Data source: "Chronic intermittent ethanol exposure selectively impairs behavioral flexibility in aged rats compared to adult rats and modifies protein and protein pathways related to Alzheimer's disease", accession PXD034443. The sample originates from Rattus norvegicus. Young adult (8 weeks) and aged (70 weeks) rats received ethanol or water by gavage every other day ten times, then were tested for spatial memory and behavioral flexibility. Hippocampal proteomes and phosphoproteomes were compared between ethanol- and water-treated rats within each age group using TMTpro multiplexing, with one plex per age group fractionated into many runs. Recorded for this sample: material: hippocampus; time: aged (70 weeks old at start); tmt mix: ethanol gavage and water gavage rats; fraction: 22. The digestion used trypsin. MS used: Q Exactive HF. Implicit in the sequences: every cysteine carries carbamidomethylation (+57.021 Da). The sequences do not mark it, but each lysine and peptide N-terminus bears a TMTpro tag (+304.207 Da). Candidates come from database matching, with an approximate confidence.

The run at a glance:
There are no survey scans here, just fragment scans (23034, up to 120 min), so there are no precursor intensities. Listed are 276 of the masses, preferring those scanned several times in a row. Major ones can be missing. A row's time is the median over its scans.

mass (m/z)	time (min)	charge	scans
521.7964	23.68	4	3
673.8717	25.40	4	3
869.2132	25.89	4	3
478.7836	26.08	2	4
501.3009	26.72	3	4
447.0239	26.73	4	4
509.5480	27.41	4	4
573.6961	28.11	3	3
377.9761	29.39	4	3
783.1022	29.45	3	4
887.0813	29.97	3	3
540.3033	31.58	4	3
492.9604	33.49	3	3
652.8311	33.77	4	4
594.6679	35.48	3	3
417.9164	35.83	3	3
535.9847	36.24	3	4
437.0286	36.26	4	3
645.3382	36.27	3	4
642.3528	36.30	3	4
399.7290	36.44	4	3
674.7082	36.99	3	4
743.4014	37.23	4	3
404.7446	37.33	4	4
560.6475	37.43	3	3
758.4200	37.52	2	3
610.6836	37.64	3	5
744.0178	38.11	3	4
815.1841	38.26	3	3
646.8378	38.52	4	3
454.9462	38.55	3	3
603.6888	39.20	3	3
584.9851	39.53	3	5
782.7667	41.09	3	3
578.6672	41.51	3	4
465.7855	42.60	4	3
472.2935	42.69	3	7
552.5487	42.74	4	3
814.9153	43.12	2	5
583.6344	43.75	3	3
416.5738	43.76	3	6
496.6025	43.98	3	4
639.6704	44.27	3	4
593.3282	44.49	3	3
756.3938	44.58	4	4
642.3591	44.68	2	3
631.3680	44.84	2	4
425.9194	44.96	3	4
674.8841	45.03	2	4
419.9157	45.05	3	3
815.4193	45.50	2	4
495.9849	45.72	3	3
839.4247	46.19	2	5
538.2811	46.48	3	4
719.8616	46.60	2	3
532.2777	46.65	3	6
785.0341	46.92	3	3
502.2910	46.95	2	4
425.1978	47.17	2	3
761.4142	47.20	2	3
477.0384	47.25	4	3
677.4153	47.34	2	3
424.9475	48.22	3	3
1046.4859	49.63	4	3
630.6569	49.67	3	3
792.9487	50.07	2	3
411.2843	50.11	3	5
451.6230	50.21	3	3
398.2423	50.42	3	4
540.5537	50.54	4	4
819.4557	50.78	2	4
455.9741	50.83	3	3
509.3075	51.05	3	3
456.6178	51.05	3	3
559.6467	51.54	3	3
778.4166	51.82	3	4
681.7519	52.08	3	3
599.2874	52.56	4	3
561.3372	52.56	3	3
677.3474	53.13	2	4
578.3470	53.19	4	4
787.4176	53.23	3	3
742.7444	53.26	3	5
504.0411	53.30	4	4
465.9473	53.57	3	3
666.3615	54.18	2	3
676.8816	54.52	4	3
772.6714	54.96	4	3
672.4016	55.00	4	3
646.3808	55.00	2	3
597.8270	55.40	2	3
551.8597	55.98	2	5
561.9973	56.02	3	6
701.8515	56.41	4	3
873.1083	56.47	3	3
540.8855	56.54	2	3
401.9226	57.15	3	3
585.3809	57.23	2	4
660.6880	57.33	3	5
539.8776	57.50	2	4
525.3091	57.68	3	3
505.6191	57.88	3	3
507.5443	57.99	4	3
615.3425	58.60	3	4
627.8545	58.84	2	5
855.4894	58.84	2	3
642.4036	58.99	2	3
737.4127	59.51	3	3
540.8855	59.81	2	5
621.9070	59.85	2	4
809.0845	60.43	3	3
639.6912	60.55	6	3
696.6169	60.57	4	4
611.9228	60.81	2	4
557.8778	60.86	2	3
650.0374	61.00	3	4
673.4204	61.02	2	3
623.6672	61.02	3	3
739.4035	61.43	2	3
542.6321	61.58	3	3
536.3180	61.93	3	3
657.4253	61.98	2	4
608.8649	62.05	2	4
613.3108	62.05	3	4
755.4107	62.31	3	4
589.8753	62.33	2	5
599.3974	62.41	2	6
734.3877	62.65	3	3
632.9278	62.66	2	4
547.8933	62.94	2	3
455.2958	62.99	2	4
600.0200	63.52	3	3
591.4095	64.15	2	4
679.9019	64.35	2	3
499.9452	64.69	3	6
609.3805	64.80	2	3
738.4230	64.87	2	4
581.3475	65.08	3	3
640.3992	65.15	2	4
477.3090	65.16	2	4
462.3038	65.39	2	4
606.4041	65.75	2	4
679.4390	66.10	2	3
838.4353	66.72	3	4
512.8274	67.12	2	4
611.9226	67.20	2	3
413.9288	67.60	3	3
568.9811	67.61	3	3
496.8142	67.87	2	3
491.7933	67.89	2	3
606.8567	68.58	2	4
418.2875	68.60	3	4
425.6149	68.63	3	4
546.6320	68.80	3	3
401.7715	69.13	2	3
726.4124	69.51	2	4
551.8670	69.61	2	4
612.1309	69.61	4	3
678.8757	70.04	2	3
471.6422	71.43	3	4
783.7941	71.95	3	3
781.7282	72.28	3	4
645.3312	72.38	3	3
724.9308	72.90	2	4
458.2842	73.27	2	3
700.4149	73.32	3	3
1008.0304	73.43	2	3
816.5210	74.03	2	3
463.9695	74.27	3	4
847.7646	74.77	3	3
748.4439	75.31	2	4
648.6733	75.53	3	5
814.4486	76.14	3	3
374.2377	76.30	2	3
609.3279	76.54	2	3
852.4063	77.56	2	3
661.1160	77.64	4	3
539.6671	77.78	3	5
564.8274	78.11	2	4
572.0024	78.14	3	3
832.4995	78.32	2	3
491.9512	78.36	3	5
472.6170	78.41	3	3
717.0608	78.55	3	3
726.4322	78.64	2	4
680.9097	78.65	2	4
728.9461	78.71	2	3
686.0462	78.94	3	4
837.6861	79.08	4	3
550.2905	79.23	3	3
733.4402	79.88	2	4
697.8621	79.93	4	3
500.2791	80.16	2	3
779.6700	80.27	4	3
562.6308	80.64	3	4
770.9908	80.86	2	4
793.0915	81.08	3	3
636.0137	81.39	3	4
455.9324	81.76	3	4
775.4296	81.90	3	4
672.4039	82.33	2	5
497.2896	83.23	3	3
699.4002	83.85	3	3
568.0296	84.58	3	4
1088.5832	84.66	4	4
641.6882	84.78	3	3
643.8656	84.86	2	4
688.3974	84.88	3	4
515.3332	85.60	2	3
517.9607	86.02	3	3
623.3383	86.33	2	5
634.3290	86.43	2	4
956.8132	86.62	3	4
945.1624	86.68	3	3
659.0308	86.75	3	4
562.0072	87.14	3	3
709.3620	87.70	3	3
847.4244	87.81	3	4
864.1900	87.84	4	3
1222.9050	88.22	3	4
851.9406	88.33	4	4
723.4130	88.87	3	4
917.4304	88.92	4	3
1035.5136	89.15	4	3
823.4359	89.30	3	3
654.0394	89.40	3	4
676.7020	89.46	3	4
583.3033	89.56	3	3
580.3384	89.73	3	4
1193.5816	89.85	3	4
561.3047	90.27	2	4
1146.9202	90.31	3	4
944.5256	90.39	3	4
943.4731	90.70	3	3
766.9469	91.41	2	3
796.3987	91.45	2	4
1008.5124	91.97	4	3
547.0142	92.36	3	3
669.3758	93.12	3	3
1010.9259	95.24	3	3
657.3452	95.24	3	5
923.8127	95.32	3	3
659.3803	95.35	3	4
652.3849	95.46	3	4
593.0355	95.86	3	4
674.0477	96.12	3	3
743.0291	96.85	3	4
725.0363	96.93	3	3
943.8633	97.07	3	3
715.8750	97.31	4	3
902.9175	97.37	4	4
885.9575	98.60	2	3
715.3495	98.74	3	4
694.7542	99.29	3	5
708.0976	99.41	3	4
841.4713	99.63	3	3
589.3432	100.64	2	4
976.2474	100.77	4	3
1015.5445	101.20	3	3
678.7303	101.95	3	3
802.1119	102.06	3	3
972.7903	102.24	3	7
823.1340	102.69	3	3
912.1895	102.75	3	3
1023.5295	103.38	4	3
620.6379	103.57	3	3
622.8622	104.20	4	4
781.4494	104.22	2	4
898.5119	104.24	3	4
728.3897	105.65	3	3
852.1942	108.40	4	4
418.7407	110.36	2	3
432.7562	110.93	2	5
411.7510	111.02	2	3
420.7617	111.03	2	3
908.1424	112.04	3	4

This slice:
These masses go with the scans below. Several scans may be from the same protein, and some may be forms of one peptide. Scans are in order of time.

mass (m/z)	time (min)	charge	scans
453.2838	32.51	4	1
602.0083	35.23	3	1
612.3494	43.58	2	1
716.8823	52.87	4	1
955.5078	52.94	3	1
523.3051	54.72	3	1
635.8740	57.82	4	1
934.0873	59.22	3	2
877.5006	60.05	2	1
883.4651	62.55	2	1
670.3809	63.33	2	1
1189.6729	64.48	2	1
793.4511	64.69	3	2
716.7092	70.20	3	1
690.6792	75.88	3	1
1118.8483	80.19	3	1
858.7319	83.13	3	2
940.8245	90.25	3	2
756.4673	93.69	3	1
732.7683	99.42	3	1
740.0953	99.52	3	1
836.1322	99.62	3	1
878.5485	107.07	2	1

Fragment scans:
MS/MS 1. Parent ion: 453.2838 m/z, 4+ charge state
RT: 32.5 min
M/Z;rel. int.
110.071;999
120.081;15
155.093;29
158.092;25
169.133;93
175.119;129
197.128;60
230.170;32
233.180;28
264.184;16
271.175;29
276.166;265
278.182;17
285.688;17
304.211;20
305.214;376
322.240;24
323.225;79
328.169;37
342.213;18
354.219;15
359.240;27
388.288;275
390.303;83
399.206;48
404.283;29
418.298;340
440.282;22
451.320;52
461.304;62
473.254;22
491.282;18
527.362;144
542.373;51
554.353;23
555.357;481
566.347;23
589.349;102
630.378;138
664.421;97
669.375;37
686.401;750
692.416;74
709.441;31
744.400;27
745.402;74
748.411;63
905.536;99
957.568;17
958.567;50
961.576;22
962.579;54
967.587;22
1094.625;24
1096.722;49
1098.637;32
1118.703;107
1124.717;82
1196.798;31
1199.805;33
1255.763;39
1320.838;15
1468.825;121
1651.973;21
Proposed peptides: {"LHHKPVMALR": "99%"}
Annotated peaks:
110.071 → immonium H
158.092 → y1-17
169.133 → int PV-28
175.119 → y1
197.128 → int PV
271.175 → y2-17
278.182 → b2^2+
305.214 → tag ion
328.169 → int PVM
342.213 → y3-17
359.240 → y3
390.303 → a1
399.206 → int PVMA
418.298 → b1
473.254 → y4-17
527.362 → a2
554.353 → b4-17^2+
555.357 → b2
589.349 → y5
664.421 → a3
669.375 → y6-17
686.401 → y6
692.416 → b3
1096.722 → a4
1118.703 → y7
1124.717 → b4
1255.763 → y8
1320.838 → b6

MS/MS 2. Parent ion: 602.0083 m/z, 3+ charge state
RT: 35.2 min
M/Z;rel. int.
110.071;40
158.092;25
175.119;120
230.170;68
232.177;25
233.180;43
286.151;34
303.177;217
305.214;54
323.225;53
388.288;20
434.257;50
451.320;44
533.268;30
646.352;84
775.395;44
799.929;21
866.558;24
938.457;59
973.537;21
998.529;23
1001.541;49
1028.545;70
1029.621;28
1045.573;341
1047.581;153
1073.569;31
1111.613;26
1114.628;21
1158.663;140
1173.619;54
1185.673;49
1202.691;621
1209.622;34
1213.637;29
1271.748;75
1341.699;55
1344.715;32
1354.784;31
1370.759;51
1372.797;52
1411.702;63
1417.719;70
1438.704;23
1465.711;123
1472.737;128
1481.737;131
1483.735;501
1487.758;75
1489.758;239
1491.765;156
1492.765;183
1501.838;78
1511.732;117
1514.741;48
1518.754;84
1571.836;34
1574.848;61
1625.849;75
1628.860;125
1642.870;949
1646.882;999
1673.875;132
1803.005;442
Proposed peptides: {"EKYEITEQR": "90%"}
Annotated peaks:
158.092 → y1-17
175.119 → y1
286.151 → y2-17
303.177 → y2
305.214 → tag ion
434.257 → b1
533.268 → y4
646.352 → y5
775.395 → y6
866.558 → b2
938.457 → y7
1029.621 → b3
1158.663 → b4
1271.748 → b5
1354.784 → b6-18
1370.759 → y8
1372.797 → b6
1501.838 → b7

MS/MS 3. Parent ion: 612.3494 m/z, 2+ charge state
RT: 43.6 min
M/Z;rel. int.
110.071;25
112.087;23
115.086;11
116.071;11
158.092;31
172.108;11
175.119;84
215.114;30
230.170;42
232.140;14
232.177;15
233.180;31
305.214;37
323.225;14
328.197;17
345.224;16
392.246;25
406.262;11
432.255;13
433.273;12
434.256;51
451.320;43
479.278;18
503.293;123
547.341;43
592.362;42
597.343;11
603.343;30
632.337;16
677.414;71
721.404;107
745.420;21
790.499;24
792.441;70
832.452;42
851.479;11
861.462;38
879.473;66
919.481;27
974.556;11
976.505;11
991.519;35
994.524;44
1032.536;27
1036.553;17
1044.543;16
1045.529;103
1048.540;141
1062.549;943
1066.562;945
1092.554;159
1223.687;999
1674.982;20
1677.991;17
Proposed peptides: {"SSLEASLGR": "99%"}
Annotated peaks:
112.087 → immonium R-17
158.092 → y1-17
175.119 → y1
215.114 → y2-17
232.140 → y2
305.214 → tag ion
328.197 → y3-17
345.224 → y3
392.246 → b1
432.255 → y4
479.278 → b2
503.293 → y5
592.362 → b3
603.343 → prec-18^2+
632.337 → y6
721.404 → b4
745.420 → y7
792.441 → b5
832.452 → y8
851.479 → a6
861.462 → b6-18
879.473 → b6
974.556 → b7-18
1223.687 → prec

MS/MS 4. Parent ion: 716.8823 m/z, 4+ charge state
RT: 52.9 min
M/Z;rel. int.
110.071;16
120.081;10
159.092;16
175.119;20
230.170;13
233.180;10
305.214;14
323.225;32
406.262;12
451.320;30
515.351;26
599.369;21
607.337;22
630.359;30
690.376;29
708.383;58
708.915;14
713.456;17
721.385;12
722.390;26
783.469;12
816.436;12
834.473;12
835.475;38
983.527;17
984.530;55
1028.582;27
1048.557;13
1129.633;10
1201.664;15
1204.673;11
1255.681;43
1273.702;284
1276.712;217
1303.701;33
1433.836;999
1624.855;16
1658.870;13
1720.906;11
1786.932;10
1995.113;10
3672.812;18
Proposed peptides: {"SSGATPVSGPPPPAVSSTPAGQPTAVSR": "60%"}
Annotated peaks:
175.119 → y1
305.214 → tag ion
607.337 → b4
630.359 → y6
690.376 → b5-18
708.383 → b5
983.527 → y10
1048.557 → b9

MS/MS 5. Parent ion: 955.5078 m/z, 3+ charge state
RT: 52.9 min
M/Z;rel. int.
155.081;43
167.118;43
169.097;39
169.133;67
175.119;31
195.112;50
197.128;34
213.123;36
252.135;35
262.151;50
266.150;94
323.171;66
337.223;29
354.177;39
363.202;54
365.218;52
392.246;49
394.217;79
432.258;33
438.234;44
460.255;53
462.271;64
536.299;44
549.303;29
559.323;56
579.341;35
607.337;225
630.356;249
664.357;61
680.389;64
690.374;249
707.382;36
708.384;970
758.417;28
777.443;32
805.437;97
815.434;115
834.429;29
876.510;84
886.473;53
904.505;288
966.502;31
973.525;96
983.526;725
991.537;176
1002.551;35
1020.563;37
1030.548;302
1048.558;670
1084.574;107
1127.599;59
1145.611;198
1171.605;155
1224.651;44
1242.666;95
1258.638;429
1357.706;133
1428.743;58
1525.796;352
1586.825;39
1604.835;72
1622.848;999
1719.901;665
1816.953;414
Proposed peptides: {"SSGATPVSGPPPPAVSSTPAGQPTAVSR": "99%"}
Annotated peaks:
155.081 → int GP
167.118 → int PP-28
169.097 → int PA
169.133 → int PV-28
175.119 → y1
195.112 → int PP
197.128 → int PV
252.135 → int GPP
262.151 → y2
266.150 → int PPA
354.177 → int PAGQ
363.202 → int PPPA
365.218 → int PPAV
392.246 → b1
432.258 → y4
438.234 → int PVSGP
460.255 → int PPPPA
462.271 → int PPPAV
536.299 → b3
549.303 → int PPPAVS
559.323 → int PPPPAV
579.341 → a4
607.337 → b4
630.356 → y6
680.389 → a5
690.374 → b5-18
708.384 → b5
758.417 → y7
777.443 → a6
805.437 → b6
815.434 → y8
876.510 → a7
886.473 → y9
904.505 → b7
966.502 → y10-17
973.525 → b8-18
983.526 → y10
991.537 → b8
1020.563 → a9
1030.548 → y22^2+
1048.558 → b9
1084.574 → y11
1127.599 → b10-18
1145.611 → b10
1171.605 → y12
1224.651 → b11-18
1242.666 → b11
1258.638 → y13
1357.706 → y14
1428.743 → y15
1525.796 → y16
1604.835 → y17-18
1622.848 → y17
1719.901 → y18
1816.953 → y19

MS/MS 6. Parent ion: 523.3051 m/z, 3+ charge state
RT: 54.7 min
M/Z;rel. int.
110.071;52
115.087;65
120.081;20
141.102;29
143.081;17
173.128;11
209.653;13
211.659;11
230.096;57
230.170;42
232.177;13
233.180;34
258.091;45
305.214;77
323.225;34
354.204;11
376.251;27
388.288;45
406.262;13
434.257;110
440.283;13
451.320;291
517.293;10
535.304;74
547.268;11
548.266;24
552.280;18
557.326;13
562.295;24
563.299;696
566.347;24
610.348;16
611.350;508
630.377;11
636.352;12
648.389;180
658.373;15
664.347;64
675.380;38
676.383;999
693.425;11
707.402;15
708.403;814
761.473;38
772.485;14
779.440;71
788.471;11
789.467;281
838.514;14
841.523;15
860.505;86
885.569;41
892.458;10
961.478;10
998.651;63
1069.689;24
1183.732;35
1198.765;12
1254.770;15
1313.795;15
Proposed peptides: {"EEIIAPCK": "99%"}
Annotated peaks:
230.096 → int PC-28
258.091 → int PC
305.214 → tag ion
406.262 → a1
434.257 → b1
451.320 → y1
535.304 → a2
563.299 → b2
611.350 → y2
648.389 → a3
658.373 → b3-18
676.383 → b3
708.403 → y3
761.473 → a4
779.440 → y4
789.467 → b4
860.505 → b5

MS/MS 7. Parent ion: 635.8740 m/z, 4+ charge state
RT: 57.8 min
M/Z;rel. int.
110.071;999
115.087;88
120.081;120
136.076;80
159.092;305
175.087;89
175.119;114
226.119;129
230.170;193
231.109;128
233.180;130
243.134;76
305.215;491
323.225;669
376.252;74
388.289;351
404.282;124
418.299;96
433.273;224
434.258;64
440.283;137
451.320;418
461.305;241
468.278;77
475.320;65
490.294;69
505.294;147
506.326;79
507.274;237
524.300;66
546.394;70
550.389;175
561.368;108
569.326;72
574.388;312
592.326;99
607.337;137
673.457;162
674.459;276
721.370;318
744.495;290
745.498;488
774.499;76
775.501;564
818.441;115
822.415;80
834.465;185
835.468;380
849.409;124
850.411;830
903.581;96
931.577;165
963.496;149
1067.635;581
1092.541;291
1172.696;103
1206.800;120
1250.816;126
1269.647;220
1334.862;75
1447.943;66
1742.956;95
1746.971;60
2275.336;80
Proposed peptides: {"AESEELEIQKPQVK": "99%"}
Annotated peaks:
305.215 → tag ion
376.252 → b1
451.320 → y1
505.294 → b2
550.389 → y2
592.326 → b3
721.370 → b4
775.501 → y4
822.415 → a5
850.411 → b5
963.496 → b6
1092.541 → b7

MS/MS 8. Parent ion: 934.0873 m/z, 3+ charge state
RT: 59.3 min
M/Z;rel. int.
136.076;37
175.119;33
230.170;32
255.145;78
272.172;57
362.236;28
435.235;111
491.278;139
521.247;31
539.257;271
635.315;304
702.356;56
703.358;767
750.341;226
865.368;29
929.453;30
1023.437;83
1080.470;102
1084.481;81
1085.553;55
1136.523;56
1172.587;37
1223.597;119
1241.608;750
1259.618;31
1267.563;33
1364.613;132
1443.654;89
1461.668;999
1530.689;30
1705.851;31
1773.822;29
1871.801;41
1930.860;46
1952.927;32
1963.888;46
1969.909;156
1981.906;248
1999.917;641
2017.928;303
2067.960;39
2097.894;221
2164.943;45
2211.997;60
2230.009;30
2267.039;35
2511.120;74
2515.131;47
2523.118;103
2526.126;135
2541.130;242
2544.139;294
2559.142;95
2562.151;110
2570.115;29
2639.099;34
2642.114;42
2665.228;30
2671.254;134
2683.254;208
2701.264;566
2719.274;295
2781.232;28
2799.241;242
Proposed peptides: {"GEPDPERSS[+79.9663]PPMLSADDAEYPR": "98%"}
Annotated peaks:
136.076 → immonium Y
175.119 → y1
255.145 → y2-17
272.172 → y2
362.236 → b1
435.235 → y3
491.278 → b2
635.315 → y5
703.358 → b4
750.341 → y6
865.368 → y7
929.453 → b6
1023.437 → y9
1085.553 → b7
1136.523 → y10
1172.587 → b8
1241.608 → b9-98
1267.563 → y11
1364.613 → y12
1443.654 → y13-18
1461.668 → y13
1530.689 → y14-98
1773.822 → y16-98
1871.801 → y16
1952.927 → b16-98
1999.917 → y18-98
2067.960 → b17-98
2097.894 → y18
2211.997 → y20-98

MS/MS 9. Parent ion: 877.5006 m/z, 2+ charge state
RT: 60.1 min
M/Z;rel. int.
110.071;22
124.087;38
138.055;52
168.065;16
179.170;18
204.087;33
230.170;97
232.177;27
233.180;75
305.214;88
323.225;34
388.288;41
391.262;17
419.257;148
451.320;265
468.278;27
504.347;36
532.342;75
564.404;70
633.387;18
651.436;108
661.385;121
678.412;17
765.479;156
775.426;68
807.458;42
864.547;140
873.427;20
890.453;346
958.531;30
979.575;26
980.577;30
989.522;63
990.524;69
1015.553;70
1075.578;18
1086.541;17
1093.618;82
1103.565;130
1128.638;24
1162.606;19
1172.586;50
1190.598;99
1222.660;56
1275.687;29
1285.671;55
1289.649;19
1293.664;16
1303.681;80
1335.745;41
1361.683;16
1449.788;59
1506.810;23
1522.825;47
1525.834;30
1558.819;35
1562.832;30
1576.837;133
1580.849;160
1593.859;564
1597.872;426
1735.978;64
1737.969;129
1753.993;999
Proposed peptides: {"NLENDVNSLK": "99%"}
Annotated peaks:
305.214 → tag ion
391.262 → a1
419.257 → b1
451.320 → y1
504.347 → a2
532.342 → b2
564.404 → y2
633.387 → a3
651.436 → y3
661.385 → b3
765.479 → y4
775.426 → b4
864.547 → y5
873.427 → b5-17
890.453 → b5
979.575 → y6
980.577 → y6 iso1
989.522 → b6
990.524 → b6 iso1
1086.541 → b7-17
1093.618 → y7
1103.565 → b7
1162.606 → a8
1172.586 → b8-18
1190.598 → b8
1222.660 → y8
1275.687 → a9
1285.671 → b9-18
1303.681 → b9
1335.745 → y9
1753.993 → prec

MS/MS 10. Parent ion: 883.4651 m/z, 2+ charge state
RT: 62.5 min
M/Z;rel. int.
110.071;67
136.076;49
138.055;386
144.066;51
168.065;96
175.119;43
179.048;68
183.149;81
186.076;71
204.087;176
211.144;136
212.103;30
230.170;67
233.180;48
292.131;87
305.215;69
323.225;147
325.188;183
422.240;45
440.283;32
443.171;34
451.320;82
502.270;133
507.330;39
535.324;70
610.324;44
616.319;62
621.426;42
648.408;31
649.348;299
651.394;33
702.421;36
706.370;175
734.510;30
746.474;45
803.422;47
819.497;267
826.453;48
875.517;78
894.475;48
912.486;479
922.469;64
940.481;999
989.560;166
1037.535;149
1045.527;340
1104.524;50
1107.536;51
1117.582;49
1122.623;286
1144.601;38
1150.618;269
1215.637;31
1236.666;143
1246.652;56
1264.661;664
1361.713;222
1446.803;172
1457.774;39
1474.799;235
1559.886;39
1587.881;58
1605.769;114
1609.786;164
Proposed peptides: {"TQDGPHPINPLIC": "99%"}
Annotated peaks:
110.071 → immonium H
179.048 → y1
183.149 → int PI-28
211.144 → int PI
212.103 → int NP
292.131 → y2
305.215 → tag ion
325.188 → int PIN
422.240 → int PINP
502.270 → y4
535.324 → int PINPL
616.319 → y5
648.408 → int PINPLI
649.348 → b3
706.370 → b4
803.422 → b5
826.453 → y7
912.486 → a6
922.469 → b6-18
940.481 → b6
1037.535 → b7
1117.582 → y10
1122.623 → a8
1150.618 → b8
1236.666 → a9
1246.652 → b9-18
1264.661 → b9
1361.713 → b10
1446.803 → a11
1457.774 → b11-17
1474.799 → b11
1559.886 → a12
1587.881 → b12

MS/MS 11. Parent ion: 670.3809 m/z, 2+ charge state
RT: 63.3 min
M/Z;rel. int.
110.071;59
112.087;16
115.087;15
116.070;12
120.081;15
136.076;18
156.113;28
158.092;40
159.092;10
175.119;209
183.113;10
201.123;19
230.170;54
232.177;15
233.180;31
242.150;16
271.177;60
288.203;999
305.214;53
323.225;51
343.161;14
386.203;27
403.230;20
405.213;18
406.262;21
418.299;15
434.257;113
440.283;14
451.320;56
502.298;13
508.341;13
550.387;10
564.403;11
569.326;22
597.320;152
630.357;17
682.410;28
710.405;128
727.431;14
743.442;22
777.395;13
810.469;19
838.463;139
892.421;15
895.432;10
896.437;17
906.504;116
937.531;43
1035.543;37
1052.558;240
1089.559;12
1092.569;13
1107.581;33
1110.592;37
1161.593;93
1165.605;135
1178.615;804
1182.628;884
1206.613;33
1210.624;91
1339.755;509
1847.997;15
Proposed peptides: {"EYLQVDLR": "99%"}
Annotated peaks:
112.087 → immonium R-17
136.076 → immonium Y
158.092 → y1-17
175.119 → y1
242.150 → int LQ
271.177 → y2-17
288.203 → y2
305.214 → tag ion
343.161 → int QVD
386.203 → y3-17
403.230 → y3
405.213 → int YLQ
406.262 → a1
434.257 → b1
502.298 → y4
569.326 → a2
597.320 → b2
630.357 → y5
682.410 → a3
710.405 → b3
743.442 → y6
810.469 → a4
838.463 → b4
906.504 → y7
937.531 → b5
1052.558 → b6
1339.755 → prec

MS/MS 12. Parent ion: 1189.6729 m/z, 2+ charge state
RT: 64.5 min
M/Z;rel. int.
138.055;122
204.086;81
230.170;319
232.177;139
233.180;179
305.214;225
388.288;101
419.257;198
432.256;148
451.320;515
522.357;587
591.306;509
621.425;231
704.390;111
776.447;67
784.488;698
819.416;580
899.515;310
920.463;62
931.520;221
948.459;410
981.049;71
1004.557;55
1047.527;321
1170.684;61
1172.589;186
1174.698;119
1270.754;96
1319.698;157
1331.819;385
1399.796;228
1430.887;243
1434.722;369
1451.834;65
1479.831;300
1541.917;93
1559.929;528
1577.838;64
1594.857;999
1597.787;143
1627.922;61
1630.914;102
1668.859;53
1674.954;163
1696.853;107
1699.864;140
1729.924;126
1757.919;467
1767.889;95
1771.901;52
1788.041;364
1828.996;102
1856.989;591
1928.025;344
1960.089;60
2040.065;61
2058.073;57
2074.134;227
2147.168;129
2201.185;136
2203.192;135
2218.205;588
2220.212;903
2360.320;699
Proposed peptides: {"NGDLDEVKDYVAK": "99%"}
Annotated peaks:
305.214 → tag ion
419.257 → b1
451.320 → y1
522.357 → y2
591.306 → b3
621.425 → y3
704.390 → b4
776.447 → int DEVK
784.488 → y4
819.416 → b5
899.515 → y5
920.463 → a6
948.459 → b6
1047.527 → b7
1331.819 → y6
1430.887 → y7
1451.834 → a8
1479.831 → b8
1541.917 → y8-18
1559.929 → y8
1577.838 → b9-17
1594.857 → b9
1674.954 → y9
1729.924 → a10
1757.919 → b10
1788.041 → y10
1828.996 → a11
1856.989 → b11
1928.025 → b12
1960.089 → y12

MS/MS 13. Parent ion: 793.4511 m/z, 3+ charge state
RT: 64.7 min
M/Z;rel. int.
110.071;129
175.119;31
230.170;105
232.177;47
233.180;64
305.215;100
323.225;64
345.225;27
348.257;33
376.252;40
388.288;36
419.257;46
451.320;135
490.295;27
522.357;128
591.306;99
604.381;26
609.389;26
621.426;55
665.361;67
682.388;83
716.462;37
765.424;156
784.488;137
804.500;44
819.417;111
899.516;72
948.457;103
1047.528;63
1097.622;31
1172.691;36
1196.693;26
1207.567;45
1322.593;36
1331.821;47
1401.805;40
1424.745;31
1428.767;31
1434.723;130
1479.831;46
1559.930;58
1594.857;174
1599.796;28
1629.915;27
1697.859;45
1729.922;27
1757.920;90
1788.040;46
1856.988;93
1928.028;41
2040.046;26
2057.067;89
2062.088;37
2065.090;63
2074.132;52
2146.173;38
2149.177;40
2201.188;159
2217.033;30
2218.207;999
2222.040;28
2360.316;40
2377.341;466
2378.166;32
The same neutral mass as scan 12, at another charge and at about the same time. The peaks in common include that scan's y1, y2, y3, y4, y5, y6, y8 and y10.
Proposed peptides: {"NGDLDEVKDYVAK": "99%"}
Annotated peaks:
305.215 → tag ion
419.257 → b1
451.320 → y1
522.357 → y2
591.306 → b3
621.426 → y3
784.488 → y4
819.417 → b5
899.516 → y5
948.457 → b6
1047.528 → b7
1331.821 → y6
1479.831 → b8
1559.930 → y8
1594.857 → b9
1729.922 → a10
1757.920 → b10
1788.040 → y10
1856.988 → b11
1928.028 → b12

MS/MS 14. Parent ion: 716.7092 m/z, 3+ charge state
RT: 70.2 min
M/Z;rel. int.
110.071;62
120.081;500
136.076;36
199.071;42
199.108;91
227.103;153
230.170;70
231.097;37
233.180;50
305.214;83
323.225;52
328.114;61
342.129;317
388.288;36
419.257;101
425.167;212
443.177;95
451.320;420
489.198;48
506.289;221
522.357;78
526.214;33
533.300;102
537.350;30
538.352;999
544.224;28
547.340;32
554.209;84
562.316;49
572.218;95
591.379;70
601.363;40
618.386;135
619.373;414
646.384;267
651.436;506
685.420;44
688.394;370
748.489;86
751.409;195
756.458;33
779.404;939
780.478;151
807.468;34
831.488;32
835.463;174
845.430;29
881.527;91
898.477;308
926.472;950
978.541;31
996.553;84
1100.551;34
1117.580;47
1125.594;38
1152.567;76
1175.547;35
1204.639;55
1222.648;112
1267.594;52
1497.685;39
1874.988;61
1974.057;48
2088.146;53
Proposed peptides: {"NSLCFPEDTEISK": "99%"}
Annotated peaks:
120.081 → immonium F
199.108 → int PE-28
227.103 → int PE
231.097 → int TE
305.214 → tag ion
342.129 → int PED
419.257 → b1
443.177 → int PEDT
451.320 → y1
489.198 → int FPED
506.289 → b2
538.352 → y2
572.218 → int PEDTE
591.379 → a3
601.363 → b3-18
619.373 → b3
651.436 → y3
751.409 → a4
779.404 → b4
780.478 → y4
881.527 → y5
898.477 → a5
926.472 → b5
978.541 → y6-18
996.553 → y6
1125.594 → y7
1152.567 → b7
1204.639 → y8-18
1222.648 → y8
1267.594 → b8
1497.685 → b10

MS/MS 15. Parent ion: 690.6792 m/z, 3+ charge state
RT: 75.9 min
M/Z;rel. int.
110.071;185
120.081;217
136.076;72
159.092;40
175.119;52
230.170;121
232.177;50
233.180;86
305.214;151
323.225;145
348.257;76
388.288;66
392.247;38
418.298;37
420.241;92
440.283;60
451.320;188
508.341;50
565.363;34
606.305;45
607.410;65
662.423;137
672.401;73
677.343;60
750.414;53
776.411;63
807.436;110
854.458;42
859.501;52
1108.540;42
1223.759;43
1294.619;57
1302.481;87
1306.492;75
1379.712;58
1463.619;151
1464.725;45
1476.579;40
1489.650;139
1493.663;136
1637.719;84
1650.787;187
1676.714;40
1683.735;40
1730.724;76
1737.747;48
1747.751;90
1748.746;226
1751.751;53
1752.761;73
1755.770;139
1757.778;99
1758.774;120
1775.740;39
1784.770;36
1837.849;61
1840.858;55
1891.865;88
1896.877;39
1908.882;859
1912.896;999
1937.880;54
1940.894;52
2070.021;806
Proposed peptides: {"DGEAVWFGCDVGK + a sodium ion in place of a proton (+21.982 Da) (site open)": "90%"}
Annotated peaks:
120.081 → immonium F
159.092 → immonium W
305.214 → tag ion
392.247 → a1
420.241 → b1
451.320 → y1
508.341 → y2
606.305 → b3
607.410 → y3
677.343 → b4
776.411 → b5
1108.540 → y7
1294.619 → y8
1463.619 → b10
1464.725 → y10
1650.787 → y12
2070.021 → prec

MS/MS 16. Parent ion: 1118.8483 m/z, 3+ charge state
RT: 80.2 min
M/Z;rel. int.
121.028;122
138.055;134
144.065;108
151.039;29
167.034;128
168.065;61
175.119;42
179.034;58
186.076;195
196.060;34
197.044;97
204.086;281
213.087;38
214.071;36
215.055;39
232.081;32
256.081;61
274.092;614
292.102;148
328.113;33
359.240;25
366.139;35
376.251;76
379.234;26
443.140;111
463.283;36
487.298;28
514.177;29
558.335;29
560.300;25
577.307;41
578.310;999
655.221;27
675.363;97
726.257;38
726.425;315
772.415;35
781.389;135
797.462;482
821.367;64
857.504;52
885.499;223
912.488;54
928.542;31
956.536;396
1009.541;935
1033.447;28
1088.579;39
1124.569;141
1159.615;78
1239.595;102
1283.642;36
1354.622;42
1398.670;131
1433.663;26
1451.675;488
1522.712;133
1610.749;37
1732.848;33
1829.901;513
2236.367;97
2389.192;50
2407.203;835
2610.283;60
Proposed peptides: {"AS[+947.3230]DPPLAPDDDPDAPAAQLAR": "90%"}
Annotated peaks:
138.055 → HexNAc fragment
144.065 → HexNAc fragment
168.065 → HexNAc-2H2O
175.119 → y1
186.076 → HexNAc-H2O
204.086 → HexNAc
213.087 → int DP
274.092 → NeuAc-H2O
292.102 → NeuAc
328.113 → int PDD
359.240 → y3
366.139 → HexHexNAc
376.251 → b1
379.234 → int PPLA
443.140 → int PDDD
463.283 → b2
487.298 → y4
558.335 → y5
560.300 → b3-18
578.310 → b3
655.221 → int PDDDPD
675.363 → b4
726.425 → y7
772.415 → b5
797.462 → y8
857.504 → a6
885.499 → b6
912.488 → y9
928.542 → a7
956.536 → b7
1009.541 → y10
1124.569 → y11
1239.595 → y12
1283.642 → b10
1354.622 → y13
1398.670 → b11
1433.663 → y14-18
1451.675 → y14
1522.712 → y15
1610.749 → b13
1732.848 → y17
1829.901 → y18
2407.203 → Y0
2610.283 → Y1

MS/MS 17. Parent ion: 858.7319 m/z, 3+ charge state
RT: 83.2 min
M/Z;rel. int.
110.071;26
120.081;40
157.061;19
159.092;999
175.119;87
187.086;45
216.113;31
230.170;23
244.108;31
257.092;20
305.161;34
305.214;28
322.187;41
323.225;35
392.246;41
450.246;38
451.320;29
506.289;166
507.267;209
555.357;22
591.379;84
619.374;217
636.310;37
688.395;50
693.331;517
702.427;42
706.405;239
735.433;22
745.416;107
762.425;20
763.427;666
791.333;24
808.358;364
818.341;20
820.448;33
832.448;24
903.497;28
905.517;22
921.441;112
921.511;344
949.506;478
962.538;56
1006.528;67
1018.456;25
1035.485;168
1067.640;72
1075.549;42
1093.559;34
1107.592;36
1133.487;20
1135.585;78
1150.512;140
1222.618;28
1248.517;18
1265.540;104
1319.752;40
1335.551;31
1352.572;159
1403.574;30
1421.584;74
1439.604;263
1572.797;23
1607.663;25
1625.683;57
Proposed peptides: {"SNISGWWSSDDNLDGEGGAFR": "99%"}
Annotated peaks:
120.081 → immonium F
159.092 → immonium W
175.119 → y1
216.113 → int GW-28
244.108 → int GW
305.161 → y2-17
305.214 → tag ion
322.187 → y2
392.246 → b1
450.246 → y4
506.289 → b2
507.267 → y5
591.379 → a3
619.374 → b3
636.310 → y6
688.395 → b4-18
693.331 → y7
706.405 → b4
735.433 → a5
745.416 → b5-18
763.427 → b5
791.333 → y8-17
808.358 → y8
921.441 → y9
921.511 → a6
949.506 → b6
1018.456 → y10-17
1035.485 → y10
1107.592 → a7
1133.487 → y11-17
1135.585 → b7
1150.512 → y11
1222.618 → b8
1248.517 → y12-17
1265.540 → y12
1335.551 → y13-17
1352.572 → y13
1421.584 → y14-18
1439.604 → y14
1607.663 → y15-18
1625.683 → y15

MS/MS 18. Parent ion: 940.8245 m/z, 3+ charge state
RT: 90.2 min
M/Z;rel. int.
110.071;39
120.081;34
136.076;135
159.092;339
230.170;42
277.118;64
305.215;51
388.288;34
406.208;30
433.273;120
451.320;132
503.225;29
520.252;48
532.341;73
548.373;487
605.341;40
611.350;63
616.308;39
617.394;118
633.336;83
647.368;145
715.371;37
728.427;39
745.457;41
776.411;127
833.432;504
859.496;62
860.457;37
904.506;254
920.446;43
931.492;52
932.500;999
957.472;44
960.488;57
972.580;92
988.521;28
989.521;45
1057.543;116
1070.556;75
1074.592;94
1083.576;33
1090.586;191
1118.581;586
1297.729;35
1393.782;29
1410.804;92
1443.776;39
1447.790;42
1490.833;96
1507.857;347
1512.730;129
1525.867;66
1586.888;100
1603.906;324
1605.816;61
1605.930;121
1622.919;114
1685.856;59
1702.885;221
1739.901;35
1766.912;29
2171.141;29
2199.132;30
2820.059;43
Proposed peptides: {"QVDEGVWPPPNNLLNQS[+79.9663]PK": "99%"}
Annotated peaks:
159.092 → immonium W
305.215 → tag ion
406.208 → int PPPN
433.273 → b1
451.320 → y1
520.252 → int PPPNN
532.341 → b2
548.373 → y2
617.394 → y3-98
633.336 → int PPPNNL
647.368 → b3
715.371 → y3
745.457 → y4-98
776.411 → b4
833.432 → b5
859.496 → y5-98
904.506 → a6
932.500 → b6
957.472 → y5
972.580 → y6-98
1070.556 → y6
1090.586 → a7
1118.581 → b7
1410.804 → y10-98
1507.857 → y11-98
1685.856 → y12-17
1702.885 → y12

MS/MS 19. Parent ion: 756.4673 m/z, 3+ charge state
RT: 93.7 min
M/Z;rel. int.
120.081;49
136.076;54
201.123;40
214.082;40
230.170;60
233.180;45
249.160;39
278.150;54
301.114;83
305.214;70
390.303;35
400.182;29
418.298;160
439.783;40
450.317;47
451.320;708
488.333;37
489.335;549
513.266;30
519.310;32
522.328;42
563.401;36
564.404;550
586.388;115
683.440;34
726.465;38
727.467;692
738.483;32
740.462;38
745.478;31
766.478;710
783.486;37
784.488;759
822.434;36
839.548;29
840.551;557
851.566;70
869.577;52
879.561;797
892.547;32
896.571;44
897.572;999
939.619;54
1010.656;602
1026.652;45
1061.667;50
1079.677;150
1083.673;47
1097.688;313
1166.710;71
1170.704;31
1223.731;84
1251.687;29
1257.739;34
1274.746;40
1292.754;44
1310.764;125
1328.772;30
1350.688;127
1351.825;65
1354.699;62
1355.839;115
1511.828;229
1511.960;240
Proposed peptides: {"IAPPTIISSGSVLYIK": "99%"}
Annotated peaks:
136.076 → immonium Y
201.123 → int IS
305.214 → tag ion
390.303 → a1
418.298 → b1
451.320 → y1
489.335 → b2
522.328 → int PPTII
564.404 → y2
586.388 → b3
683.440 → b4
727.467 → y3
766.478 → b5-18
784.488 → b5
840.551 → y4
869.577 → a6
879.561 → b6-18
897.572 → b6
939.619 → y5
1010.656 → b7
1026.652 → y6
1079.677 → b8-18
1083.673 → y7
1097.688 → b8
1166.710 → b9-18
1170.704 → y8
1223.731 → b10-18
1257.739 → y9
1310.764 → b11-18
1328.772 → b11

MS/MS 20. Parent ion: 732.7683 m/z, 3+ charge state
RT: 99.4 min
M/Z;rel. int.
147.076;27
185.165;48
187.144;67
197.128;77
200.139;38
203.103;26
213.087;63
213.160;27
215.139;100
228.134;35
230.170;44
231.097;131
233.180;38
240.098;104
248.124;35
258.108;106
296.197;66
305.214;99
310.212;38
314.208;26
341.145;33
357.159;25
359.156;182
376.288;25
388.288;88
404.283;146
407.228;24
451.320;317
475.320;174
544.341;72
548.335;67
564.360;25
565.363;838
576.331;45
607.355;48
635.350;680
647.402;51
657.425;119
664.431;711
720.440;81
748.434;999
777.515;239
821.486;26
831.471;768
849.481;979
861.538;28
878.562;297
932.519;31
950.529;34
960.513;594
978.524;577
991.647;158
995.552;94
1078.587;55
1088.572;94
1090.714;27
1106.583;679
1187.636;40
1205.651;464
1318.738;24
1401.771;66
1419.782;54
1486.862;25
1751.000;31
Proposed peptides: {"VACITEQVLTLVNK": "99%"}
Annotated peaks:
185.165 → int VL-28
187.144 → int IT-28
197.128 → int IT-18
200.139 → int QV-28
203.103 → int TE-28
213.087 → int TE-18
213.160 → int VL
215.139 → int IT
228.134 → int QV
231.097 → int TE
240.098 → int EQ-18
258.108 → int EQ
296.197 → int VLT-18
305.214 → tag ion
314.208 → int VLT
341.145 → int TEQ-18
359.156 → int TEQ
376.288 → a1
404.283 → b1
451.320 → y1
475.320 → b2
548.335 → y2-17
565.363 → y2
607.355 → a3
635.350 → b3
647.402 → y3-17
664.431 → y3
720.440 → a4
748.434 → b4
777.515 → y4
821.486 → a5
831.471 → b5-18
849.481 → b5
861.538 → y5-17
878.562 → y5
950.529 → a6
960.513 → b6-18
978.524 → b6
991.647 → y6
1078.587 → a7
1088.572 → b7-18
1090.714 → y7
1106.583 → b7
1187.636 → b8-18
1205.651 → b8
1318.738 → b9
1401.771 → b10-18
1419.782 → b10

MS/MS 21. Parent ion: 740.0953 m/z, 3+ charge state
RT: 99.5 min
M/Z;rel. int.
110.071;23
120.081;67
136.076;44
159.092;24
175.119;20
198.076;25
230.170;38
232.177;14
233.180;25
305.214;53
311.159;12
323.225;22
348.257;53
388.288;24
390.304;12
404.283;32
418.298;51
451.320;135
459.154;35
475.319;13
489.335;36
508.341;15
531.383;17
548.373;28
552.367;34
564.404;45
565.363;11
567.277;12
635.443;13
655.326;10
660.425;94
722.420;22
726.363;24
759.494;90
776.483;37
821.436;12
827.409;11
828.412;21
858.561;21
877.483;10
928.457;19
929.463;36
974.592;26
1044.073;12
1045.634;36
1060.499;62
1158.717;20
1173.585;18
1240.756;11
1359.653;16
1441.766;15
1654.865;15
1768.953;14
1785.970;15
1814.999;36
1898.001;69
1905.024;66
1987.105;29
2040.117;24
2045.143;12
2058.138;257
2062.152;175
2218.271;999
Proposed peptides: {"VACITEQVLTLVNK and a sodium ion in place of a proton (+21.982 Da), position not fixed by the fragments": "40%", "ILDAQRLEEFFTK": "15%"}
Another sequence also explains some of the peaks.
Annotated peaks (best match):
305.214 → tag ion
404.283 → b1
451.320 → y1
475.319 → b2
565.363 → y2
1441.766 → b10
1814.999 → y13
2218.271 → prec

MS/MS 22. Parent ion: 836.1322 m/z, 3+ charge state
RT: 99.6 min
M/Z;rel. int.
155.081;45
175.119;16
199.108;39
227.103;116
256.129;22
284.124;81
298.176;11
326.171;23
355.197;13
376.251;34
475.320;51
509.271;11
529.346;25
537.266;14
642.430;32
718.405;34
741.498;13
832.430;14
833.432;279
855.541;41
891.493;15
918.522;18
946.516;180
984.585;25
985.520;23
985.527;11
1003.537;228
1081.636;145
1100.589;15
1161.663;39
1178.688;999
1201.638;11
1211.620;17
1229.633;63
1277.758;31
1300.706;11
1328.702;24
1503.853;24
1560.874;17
Proposed peptides: {"AVDQDLGPEVPPENVLGALLR": "99%"}
Annotated peaks:
155.081 → int GP
175.119 → y1
199.108 → int PE-28
227.103 → int PE
284.124 → int GPE
326.171 → int PEV
376.251 → b1
475.320 → b2
529.346 → y5
537.266 → int PPENV
642.430 → y6
718.405 → b4
741.498 → y7
833.432 → b5
855.541 → y8
918.522 → a6
946.516 → b6
984.585 → y9
985.527 → b7-18
1003.537 → b7
1081.636 → y10
1100.589 → b8
1161.663 → y11-17
1178.688 → y11
1201.638 → a9
1211.620 → b9-18
1229.633 → b9
1277.758 → y12
1300.706 → a10
1328.702 → b10
1503.853 → y14
1560.874 → y15

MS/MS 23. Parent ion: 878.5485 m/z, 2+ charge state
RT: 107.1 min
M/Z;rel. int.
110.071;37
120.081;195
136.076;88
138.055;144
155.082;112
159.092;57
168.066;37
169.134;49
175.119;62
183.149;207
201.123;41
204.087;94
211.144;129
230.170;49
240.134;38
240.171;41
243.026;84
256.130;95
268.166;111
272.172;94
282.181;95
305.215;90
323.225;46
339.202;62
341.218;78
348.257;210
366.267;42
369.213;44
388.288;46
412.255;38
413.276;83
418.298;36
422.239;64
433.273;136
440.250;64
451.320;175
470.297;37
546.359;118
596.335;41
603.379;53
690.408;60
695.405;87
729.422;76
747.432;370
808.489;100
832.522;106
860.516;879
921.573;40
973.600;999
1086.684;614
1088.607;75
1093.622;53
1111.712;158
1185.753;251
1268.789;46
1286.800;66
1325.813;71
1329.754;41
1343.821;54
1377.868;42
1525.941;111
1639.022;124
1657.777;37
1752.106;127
Proposed peptides: {"QLGSGLLLVTGPLAL": "99%"}
Annotated peaks:
155.082 → int GP
183.149 → int PL-28
201.123 → int VT
211.144 → int PL
256.130 → int TGP
268.166 → int GPL
282.181 → int PLA
305.215 → tag ion
339.202 → int GPLA
369.213 → int TGPL
413.276 → y4
433.273 → b1
470.297 → y5
546.359 → b2
603.379 → b3
690.408 → b4
729.422 → b5-18
747.432 → b5
832.522 → a6
860.516 → b6
973.600 → b7
1086.684 → b8
1185.753 → b9
1268.789 → b10-18
1286.800 → b10
1325.813 → b11-18
1343.821 → b11

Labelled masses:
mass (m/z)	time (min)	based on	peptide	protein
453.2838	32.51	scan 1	LHHKPVMALR	Aass
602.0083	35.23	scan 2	EKYEITEQR	Rpl6
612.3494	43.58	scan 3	SSLEASLGR	Ccdc177
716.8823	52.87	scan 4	SSGATPVSGPPPPAVSSTPAGQPTAVSR (uncertain)	Srcin1, if the peptide is right
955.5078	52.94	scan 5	SSGATPVSGPPPPAVSSTPAGQPTAVSR	Srcin1
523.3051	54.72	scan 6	EEIIAPCK	Rock2
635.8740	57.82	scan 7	AESEELEIQKPQVK	Srcin1
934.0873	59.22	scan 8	GEPDPERSS[+79.9663]PPMLSADDAEYPR	Srcin1
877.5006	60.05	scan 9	NLENDVNSLK	Rock2
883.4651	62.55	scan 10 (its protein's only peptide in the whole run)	TQDGPHPINPLIC	Pdyn (rests on one peptide)
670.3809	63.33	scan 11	EYLQVDLR	Nrp2 (or a close relative)
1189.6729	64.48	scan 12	NGDLDEVKDYVAK	Mtpn
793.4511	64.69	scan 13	NGDLDEVKDYVAK	Mtpn
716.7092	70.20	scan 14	NSLCFPEDTEISK	Rock2
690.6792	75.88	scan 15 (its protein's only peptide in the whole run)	DGEAVWFGCDVGK with a sodium ion in place of a proton (+21.982 Da) (unlocalised)	Blmh (rests on one peptide)
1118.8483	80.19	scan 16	AS[+947.3230]DPPLAPDDDPDAPAAQLAR	Pcsk1n
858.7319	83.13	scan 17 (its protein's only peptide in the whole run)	SNISGWWSSDDNLDGEGGAFR	Dlgap4 (rests on one peptide)
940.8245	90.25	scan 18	QVDEGVWPPPNNLLNQS[+79.9663]PK	Srcin1
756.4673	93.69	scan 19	IAPPTIISSGSVLYIK	Nrp2
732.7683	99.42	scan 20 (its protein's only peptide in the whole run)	VACITEQVLTLVNK	Rpn1 (rests on one peptide)
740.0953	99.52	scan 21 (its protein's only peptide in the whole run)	VACITEQVLTLVNK with a sodium ion in place of a proton (+21.982 Da); the site is not settled (only a guess)	Rpn1, if the peptide is right (rests on one peptide)
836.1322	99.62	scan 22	AVDQDLGPEVPPENVLGALLR	Pcsk1n
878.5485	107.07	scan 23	QLGSGLLLVTGPLAL	Rpl6

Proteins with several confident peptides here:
- Scans 2 and 23: 2 peptides of Large ribosomal subunit protein eL6 (Rpl6, P21533). These scans cover residues 177-191 and 248-256 of its 298 residues.
- Scans 5, 7, 8 and 18: 4 peptides of SRC kinase signaling inhibitor 1 (Srcin1, Q9QXY2). These scans cover residues 39-60, 654-681, 862-880 and 1075-1088 of its 1197 residues. Scan 4 may belong here too.
- Scans 6, 9 and 14: 3 peptides of Rho-associated protein kinase 2 (Rock2, Q62868). These scans cover residues 311-323, 528-537 and 1309-1316 of its 1388 residues.
- Scans 11 and 19: 2 peptides of Neuropilin-2 (Nrp2, O35276). These scans cover residues 108-123 and 327-334 of its 925 residues. 1 of the peptides could also come from a close relative.
- Scans 16 and 22: 2 peptides of ProSAAS (Pcsk1n, Q9QXU9). These scans cover residues 118-138 and 221-241 of its 260 residues.